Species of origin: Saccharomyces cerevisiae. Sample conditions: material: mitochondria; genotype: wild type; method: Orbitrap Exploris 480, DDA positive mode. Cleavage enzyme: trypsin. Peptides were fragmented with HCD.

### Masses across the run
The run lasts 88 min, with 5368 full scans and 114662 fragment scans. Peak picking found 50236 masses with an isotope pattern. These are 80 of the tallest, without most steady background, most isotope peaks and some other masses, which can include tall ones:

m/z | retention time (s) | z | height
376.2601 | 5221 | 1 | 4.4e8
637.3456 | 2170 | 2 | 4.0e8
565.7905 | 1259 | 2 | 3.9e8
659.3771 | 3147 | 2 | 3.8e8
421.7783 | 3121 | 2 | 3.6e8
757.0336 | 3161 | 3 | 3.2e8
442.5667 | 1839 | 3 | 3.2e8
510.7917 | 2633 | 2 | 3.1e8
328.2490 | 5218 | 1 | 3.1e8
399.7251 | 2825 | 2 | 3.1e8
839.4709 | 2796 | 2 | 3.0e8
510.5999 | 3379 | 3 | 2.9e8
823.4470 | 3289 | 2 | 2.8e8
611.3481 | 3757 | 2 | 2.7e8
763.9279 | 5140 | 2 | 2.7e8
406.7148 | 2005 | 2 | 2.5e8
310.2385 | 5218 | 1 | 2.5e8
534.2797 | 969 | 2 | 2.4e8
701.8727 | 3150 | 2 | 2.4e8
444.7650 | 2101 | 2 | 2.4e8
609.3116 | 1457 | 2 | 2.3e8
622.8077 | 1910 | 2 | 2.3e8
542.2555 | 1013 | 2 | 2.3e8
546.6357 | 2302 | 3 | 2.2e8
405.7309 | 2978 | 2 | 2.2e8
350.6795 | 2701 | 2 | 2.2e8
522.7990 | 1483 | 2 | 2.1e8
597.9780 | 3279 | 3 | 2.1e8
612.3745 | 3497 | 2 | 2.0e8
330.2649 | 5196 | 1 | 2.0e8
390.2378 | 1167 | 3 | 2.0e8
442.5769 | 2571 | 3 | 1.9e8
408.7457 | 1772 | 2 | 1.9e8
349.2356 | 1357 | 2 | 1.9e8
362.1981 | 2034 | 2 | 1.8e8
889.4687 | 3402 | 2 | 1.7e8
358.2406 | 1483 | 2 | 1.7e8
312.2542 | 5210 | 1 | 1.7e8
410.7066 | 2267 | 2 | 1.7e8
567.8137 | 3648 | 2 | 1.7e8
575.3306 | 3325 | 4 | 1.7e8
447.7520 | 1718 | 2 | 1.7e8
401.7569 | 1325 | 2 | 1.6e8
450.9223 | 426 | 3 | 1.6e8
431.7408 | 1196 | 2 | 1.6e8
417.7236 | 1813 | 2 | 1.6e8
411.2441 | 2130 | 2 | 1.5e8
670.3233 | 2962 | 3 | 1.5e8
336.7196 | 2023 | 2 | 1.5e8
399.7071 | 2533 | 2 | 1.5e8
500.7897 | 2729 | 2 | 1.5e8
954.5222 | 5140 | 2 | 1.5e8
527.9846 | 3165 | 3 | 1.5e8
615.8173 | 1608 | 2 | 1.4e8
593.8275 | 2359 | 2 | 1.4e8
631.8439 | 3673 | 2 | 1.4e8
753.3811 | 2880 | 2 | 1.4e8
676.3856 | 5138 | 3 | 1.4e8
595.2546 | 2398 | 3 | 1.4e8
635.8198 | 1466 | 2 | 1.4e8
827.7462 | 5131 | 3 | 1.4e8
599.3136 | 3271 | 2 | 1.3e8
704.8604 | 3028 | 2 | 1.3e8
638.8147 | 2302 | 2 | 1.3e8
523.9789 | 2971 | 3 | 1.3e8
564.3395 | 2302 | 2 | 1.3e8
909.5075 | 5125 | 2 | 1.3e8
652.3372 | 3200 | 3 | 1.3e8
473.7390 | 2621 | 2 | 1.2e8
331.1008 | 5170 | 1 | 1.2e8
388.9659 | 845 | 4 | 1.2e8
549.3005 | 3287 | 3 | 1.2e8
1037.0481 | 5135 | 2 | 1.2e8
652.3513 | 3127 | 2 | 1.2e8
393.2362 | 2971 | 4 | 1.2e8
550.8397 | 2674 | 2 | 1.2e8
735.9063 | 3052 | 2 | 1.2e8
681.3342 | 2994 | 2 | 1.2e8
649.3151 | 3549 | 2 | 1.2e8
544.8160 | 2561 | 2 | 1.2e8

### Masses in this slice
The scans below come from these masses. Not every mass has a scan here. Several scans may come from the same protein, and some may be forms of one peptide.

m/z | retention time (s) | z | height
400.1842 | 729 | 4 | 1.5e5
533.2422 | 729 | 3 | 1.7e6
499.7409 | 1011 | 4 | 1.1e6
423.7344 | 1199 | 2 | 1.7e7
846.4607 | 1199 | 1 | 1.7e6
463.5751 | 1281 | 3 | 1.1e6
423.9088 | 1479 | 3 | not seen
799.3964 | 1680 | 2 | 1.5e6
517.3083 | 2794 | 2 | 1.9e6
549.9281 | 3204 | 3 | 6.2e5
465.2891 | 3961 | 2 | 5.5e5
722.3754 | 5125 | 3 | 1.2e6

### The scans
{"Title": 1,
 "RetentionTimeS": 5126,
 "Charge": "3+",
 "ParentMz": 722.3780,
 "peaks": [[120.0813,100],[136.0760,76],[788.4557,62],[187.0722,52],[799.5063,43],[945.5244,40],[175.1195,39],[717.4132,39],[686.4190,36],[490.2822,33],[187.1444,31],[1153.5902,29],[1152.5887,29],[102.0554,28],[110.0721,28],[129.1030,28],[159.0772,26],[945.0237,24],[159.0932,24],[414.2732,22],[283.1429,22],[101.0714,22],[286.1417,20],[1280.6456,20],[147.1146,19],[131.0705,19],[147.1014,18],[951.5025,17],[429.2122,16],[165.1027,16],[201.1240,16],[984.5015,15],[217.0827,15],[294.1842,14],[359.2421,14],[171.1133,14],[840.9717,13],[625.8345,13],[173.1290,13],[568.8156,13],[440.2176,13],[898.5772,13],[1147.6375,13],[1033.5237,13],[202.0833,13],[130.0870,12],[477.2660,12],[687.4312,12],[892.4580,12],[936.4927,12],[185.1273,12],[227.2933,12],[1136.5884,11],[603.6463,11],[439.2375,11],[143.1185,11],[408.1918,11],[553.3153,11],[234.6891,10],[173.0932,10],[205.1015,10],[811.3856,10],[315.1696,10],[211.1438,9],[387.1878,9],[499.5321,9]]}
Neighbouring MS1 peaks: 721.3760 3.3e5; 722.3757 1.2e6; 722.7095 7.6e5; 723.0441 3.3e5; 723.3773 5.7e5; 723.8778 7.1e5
Best candidate: DAVTALNSLQSNYANIMAIR (99%)
Peak labels: y_1 175.1195; y_3 359.2421; y_4 490.2822; y_6 717.4132; y_7 788.4557; y_8 951.5025; y_10 1152.5887; y_11 1280.6456; b_2 187.0722; b_3 286.1417; b_4 387.1878; b_5-H2O 440.2176; a_2 159.0772; LNS internal 315.1696; imm(Q) 101.0714; imm(Y) 136.0760; y_10 iso1 1153.5902

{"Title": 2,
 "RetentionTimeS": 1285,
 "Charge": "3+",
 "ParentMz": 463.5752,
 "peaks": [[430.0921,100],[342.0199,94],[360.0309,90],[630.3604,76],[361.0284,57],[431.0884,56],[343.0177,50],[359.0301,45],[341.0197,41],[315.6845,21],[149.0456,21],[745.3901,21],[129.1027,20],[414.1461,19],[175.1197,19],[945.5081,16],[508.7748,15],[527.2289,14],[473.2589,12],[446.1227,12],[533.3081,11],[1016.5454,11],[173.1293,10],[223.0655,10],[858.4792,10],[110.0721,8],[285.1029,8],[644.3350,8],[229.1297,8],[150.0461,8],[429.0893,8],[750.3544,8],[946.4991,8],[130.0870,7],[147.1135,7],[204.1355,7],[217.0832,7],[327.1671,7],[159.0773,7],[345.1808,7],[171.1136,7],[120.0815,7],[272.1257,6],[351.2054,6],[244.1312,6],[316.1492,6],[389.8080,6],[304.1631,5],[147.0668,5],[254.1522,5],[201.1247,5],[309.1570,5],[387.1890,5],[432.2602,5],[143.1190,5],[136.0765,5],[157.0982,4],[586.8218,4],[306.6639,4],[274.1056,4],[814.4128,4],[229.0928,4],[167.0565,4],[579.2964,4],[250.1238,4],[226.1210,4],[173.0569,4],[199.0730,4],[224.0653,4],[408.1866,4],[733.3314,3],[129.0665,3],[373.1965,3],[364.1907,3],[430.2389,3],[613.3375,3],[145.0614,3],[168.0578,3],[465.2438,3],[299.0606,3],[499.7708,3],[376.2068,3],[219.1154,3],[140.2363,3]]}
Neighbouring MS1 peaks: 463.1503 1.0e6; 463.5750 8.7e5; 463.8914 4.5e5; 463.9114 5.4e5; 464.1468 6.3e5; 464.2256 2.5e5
Best candidate: TN(deam)GVASLDPTKER (98%)
Peak labels: y_1 175.1197; y_2 304.1631; y_3 432.2602; y_4 533.3081; y_5 630.3604; y_5++ 315.6845; y_6 745.3901; y_6++ 373.1965; y_7 858.4792; y_8 945.5081; y_8++ 473.2589; y_9 1016.5454; y_9++ 508.7748; y_11++ 586.8218; b_2 217.0832; b_3 274.1056; b_7 644.3350; y_5-NH3 613.3375; y_6-H2O++ 364.1907; y_9-H2O++ 499.7708; b_2-H2O 199.0730; N(deam)GV internal 272.1257; ASLD internal 387.1890

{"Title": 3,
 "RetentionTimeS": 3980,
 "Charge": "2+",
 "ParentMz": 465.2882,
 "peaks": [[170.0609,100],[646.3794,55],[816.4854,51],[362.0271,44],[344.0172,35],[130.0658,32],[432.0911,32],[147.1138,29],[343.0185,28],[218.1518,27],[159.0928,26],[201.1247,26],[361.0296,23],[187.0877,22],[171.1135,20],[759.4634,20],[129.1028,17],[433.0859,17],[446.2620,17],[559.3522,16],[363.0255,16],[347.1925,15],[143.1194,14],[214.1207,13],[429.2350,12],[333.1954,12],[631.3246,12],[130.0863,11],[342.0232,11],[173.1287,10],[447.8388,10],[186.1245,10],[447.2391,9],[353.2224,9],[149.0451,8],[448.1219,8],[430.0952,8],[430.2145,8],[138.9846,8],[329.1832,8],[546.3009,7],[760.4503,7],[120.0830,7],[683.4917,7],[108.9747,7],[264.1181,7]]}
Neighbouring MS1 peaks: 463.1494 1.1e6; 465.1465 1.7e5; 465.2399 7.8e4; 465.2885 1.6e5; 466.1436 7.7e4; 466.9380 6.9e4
Best candidate: LGLSLVEAK (99%)
Peak labels: y_1 147.1138; y_2 218.1518; y_3 347.1925; y_4 446.2620; y_5 559.3522; y_6 646.3794; y_7 759.4634; y_8 816.4854; b_2 171.1135; y_1-H2O 129.1028; y_1-NH3 130.0863; y_2-NH3 201.1247; y_3-H2O 329.1832; y_4-NH3 429.2350; b_4-H2O 353.2224; a_2 143.1194

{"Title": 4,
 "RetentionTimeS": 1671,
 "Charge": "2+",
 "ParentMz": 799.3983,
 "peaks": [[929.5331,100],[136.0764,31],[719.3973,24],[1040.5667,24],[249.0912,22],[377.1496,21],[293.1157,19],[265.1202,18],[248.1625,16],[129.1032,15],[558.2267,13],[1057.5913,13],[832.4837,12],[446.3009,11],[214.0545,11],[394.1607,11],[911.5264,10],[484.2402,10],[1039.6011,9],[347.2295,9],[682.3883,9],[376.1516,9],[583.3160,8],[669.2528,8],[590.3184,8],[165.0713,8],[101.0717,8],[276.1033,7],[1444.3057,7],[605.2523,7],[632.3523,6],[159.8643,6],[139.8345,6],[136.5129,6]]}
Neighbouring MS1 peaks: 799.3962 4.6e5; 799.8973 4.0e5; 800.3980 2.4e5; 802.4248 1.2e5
Best candidate: YETM(ox)QPLSGEVVTK (99%)
Peak labels: y_2 248.1625; y_3 347.2295; y_4 446.3009; y_6 632.3523; y_7 719.3973; y_8 832.4837; y_9 929.5331; y_10 1057.5913; b_2 293.1157; b_3 394.1607; b_5 669.2528; y_1-H2O 129.1032; y_9-H2O 911.5264; y_10-NH3 1040.5667; b_3-H2O 376.1516; a_2 265.1202; TM(ox) internal 249.0912; M(ox)Q internal 276.1033; TM(ox)Q internal 377.1496; PLSGE internal 484.2402; imm(Q) 101.0717; imm(Y) 136.0764

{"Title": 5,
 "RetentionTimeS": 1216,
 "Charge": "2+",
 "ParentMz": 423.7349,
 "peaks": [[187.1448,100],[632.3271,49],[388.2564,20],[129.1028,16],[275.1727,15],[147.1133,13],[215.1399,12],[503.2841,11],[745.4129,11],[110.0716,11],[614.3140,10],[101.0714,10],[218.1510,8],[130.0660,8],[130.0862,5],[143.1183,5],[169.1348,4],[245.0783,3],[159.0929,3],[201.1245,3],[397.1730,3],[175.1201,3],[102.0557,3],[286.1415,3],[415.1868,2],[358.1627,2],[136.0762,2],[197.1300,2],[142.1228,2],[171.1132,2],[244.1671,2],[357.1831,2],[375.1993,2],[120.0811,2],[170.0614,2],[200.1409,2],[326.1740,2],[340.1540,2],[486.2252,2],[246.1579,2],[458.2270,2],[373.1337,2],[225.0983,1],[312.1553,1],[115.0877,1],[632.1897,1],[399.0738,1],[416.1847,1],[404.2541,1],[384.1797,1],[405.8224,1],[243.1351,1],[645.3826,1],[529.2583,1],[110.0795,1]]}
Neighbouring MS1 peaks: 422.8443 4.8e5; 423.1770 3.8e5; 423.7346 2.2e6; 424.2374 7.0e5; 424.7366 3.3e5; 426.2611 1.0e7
Best candidate: TLEDLGAK (99%)
Peak labels: y_1 147.1133; y_2 218.1510; y_3 275.1727; y_4 388.2564; y_5 503.2841; y_6 632.3271; y_7 745.4129; b_2 215.1399; y_1-H2O 129.1028; y_1-NH3 130.0862; y_2-H2O 200.1409; y_2-NH3 201.1245; y_6-H2O 614.3140; b_2-H2O 197.1300; b_3-H2O 326.1740; a_2 187.1448; LG-CO internal 143.1183; LG internal 171.1132; LE internal 243.1351; ED internal 245.0783; DLG internal 286.1415; LED-H2O internal 340.1540; LED internal 358.1627; EDLG internal 415.1868; imm(E) 102.0557

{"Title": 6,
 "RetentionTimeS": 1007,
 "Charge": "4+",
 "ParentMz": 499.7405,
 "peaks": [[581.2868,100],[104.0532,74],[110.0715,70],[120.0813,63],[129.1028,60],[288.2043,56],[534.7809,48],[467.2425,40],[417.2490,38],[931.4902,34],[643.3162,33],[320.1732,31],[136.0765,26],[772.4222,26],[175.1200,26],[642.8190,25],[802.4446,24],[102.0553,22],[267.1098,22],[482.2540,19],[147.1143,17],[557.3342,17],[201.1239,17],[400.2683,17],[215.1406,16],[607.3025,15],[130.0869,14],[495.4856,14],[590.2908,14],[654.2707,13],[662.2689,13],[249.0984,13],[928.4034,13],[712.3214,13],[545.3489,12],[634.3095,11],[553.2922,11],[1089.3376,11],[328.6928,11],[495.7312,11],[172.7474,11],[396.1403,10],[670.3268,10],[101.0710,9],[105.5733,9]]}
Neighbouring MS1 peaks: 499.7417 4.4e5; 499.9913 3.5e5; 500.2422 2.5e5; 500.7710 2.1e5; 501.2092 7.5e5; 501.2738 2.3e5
Best candidate: RYFNMSEHEEQKELR (99%)
Peak labels: y_1 175.1200; y_2 288.2043; y_3 417.2490; y_4 545.3489; y_6 802.4446; y_7 931.4902; y_8++ 534.7809; y_10++ 642.8190; b_2 320.1732; b_3 467.2425; b_4 581.2868; b_5 712.3214; b_7 928.4034; y_5-NH3++ 328.6928; y_9-H2O++ 590.2908; y_10-NH3++ 634.3095; a_4 553.2922; precursor-NH3++++ 495.4856; EH-H2O internal 249.0984; EH internal 267.1098; imm(Q) 101.0710; imm(E) 102.0553; imm(M) 104.0532; imm(H) 110.0715; imm(F) 120.0813; imm(Y) 136.0765; y_10++ iso1 643.3162

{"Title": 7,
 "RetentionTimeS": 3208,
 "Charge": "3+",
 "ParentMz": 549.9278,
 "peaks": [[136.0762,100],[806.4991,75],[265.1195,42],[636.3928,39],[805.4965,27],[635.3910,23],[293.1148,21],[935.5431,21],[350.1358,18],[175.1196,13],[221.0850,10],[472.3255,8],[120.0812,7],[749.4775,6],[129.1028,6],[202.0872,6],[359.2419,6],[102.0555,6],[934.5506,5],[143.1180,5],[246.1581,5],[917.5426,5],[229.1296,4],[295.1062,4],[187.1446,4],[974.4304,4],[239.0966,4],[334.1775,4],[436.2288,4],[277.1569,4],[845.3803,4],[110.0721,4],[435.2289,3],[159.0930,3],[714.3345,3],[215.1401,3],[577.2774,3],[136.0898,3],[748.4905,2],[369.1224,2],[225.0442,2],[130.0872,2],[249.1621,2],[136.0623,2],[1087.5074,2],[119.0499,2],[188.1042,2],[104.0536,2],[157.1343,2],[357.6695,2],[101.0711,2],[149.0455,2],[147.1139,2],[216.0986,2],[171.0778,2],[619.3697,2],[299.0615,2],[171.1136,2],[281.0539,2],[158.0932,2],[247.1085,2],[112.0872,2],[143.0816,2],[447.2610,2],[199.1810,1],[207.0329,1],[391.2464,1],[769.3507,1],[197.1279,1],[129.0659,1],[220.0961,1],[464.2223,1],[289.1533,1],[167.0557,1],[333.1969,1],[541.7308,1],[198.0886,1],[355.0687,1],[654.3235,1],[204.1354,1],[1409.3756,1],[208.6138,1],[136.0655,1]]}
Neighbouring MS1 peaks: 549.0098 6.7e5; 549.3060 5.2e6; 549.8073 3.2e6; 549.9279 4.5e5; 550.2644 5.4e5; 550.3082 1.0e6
Best candidate: NTMTLLEMHEWSR (90%)
Peak labels: y_1 175.1196; y_4 577.2774; y_5 714.3345; y_5++ 357.6695; y_6 845.3803; y_7 974.4304; y_8 1087.5074; b_2 216.0986; y_1-NH3 158.0932; b_2-H2O 198.0886; a_2 188.1042; imm(E) 102.0555; imm(M) 104.0536; imm(H) 110.0721; imm(R-NH3) 112.0872; imm(W) 159.0930
Apparently also in the isolation window: YEGIYLIAR (2+), giving y_2 246.1581; b_2 293.1148; b_3 350.1358; y_3 359.2419; y_4 472.3255; y_5 635.3910; y_7 805.4965

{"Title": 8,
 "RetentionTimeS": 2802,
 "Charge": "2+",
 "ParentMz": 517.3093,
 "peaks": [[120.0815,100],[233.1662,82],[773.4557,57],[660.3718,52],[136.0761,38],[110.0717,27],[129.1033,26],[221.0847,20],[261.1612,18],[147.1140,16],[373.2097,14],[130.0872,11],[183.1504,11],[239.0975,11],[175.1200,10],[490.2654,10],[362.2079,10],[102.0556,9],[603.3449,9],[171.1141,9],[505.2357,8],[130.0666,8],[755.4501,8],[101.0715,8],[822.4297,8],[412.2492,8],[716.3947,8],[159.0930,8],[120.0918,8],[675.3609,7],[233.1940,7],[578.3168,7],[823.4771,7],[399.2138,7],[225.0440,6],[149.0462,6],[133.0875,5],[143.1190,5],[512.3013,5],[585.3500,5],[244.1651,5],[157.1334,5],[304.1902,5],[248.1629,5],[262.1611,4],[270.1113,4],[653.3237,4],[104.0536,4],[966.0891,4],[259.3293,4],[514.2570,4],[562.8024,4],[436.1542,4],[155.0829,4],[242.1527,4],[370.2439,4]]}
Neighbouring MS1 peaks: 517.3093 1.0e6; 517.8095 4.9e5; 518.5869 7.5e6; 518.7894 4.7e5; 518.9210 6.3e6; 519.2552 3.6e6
Best candidate: FIIGLQNTK (99%)
Peak labels: y_1 147.1140; y_2 248.1629; y_3 362.2079; y_4 490.2654; y_5 603.3449; y_6 660.3718; y_7 773.4557; b_2 261.1612; y_1-H2O 129.1033; y_1-NH3 130.0872; y_7-H2O 755.4501; a_2 233.1662; IG-CO internal 143.1190; IG internal 171.1141; LQ internal 242.1527; imm(Q) 101.0715; imm(F) 120.0815

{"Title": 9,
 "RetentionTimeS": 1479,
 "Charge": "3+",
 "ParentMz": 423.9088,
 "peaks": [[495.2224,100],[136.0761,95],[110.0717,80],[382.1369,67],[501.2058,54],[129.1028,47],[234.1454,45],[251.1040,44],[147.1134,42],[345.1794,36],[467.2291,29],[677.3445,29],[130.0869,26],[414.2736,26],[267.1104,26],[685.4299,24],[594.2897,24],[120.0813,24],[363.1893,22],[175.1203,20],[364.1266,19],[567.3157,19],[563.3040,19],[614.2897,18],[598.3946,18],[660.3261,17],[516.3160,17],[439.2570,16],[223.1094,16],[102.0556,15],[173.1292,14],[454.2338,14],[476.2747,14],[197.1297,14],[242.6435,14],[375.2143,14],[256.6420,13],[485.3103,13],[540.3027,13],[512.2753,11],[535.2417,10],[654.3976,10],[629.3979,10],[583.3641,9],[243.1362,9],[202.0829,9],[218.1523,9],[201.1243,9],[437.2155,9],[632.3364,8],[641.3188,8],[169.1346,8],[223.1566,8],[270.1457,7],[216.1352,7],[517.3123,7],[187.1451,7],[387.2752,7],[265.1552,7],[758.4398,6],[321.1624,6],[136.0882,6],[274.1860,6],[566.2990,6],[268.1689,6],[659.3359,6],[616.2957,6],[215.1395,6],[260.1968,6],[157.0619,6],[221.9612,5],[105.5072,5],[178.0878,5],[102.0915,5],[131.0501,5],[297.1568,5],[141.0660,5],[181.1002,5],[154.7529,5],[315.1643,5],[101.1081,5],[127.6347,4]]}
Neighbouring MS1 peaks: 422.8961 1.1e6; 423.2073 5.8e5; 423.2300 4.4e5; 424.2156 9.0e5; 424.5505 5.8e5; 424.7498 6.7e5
Best candidate: RFAHEIELVR (99%)
Peak labels: y_1 175.1203; y_2 274.1860; y_3 387.2752; y_4 516.3160; y_5 629.3979; y_6 758.4398; b_3 375.2143; b_4 512.2753; b_4++ 256.6420; b_5 641.3188; b_5++ 321.1624; imm(E) 102.0556; imm(H) 110.0717; imm(F) 120.0813

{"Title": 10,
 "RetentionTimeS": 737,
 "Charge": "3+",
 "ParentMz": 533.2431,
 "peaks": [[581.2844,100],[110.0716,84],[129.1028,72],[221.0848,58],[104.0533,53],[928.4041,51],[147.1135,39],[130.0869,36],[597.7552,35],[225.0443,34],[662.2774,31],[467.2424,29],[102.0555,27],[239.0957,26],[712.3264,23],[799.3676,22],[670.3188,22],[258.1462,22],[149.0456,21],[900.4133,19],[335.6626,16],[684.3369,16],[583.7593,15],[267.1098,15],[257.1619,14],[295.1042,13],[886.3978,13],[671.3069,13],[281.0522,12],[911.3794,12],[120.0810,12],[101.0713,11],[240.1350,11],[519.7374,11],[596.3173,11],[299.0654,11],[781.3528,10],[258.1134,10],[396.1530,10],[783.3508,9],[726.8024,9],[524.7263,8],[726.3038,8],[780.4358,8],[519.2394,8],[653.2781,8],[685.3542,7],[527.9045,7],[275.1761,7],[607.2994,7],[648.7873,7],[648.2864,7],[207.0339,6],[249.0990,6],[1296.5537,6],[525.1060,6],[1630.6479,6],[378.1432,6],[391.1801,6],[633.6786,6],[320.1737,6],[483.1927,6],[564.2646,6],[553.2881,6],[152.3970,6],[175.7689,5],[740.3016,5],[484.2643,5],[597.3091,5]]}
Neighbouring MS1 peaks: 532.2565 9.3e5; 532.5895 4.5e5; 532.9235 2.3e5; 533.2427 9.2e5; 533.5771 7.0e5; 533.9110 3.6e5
Against scan 6, this peptide measures about 398.23 Da lighter. Recurring here: scan 6's b_2, b_3, b_4, b_5 and b_7. Shifted by that mass, divided by the ion's charge: scan 6's y_8++ to 335.6626 (y_5++ here).
Best candidate: RYFNMSEHEEQK (99%)
Peak labels: y_1 147.1135; y_2 275.1761; y_5 670.3188; y_5++ 335.6626; y_7 886.3978; b_2 320.1737; b_3 467.2424; b_4 581.2844; b_5 712.3264; b_6 799.3676; b_7 928.4041; b_9++ 597.7552; b_10++ 662.2774; b_11++ 726.3038; y_1-H2O 129.1028; y_1-NH3 130.0869; y_2-H2O 257.1619; y_2-NH3 258.1462; b_4-NH3 564.2646; b_6-H2O 781.3528; b_6-H2O++ 391.1801; b_7-NH3 911.3794; b_8-NH3++ 524.7263; a_4 553.2881; a_5 684.3369; a_7 900.4133; EH-H2O internal 249.0990; EH internal 267.1098; EHE-H2O internal 378.1432; EHE internal 396.1530; imm(Q) 101.0713; imm(E) 102.0555; imm(M) 104.0533; imm(H) 110.0716; imm(F) 120.0810; b_11++ iso1 726.8024

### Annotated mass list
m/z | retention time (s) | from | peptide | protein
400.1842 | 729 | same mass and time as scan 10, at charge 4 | RYFNMSEHEEQK | PET117
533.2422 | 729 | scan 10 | RYFNMSEHEEQK | PET117
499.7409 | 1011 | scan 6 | RYFNMSEHEEQKELR | PET117
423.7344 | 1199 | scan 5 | TLEDLGAK | MNP1
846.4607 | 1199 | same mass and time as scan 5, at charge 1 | TLEDLGAK | MNP1
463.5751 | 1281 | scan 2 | TN(deam)GVASLDPTKER | PET117
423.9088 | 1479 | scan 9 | RFAHEIELVR | DPS1
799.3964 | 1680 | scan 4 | YETM(ox)QPLSGEVVTK | PET117
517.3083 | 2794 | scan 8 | FIIGLQNTK | MET7
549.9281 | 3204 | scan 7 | NTMTLLEMHEWSR | MET7
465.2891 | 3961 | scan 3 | LGLSLVEAK | MNP1
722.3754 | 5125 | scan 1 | DAVTALNSLQSNYANIMAIR | MET7

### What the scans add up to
- Scans 1, 7 and 8: 3 peptides of Folylpolyglutamate synthase (MET7, Q08645). These scans cover residues 70-89, 96-108 and 370-378 of its 548 residues.
- Scans 2, 4, 6 and 10: 4 peptides of Protein PET117, mitochondrial (PET117, Q02771). These scans cover residues 53-65, 67-81 and 84-97 of its 107 residues.
- Scans 3 and 5: 2 peptides of Large ribosomal subunit protein bL12m (MNP1, P53163). These scans cover residues 150-158 and 183-190 of its 194 residues.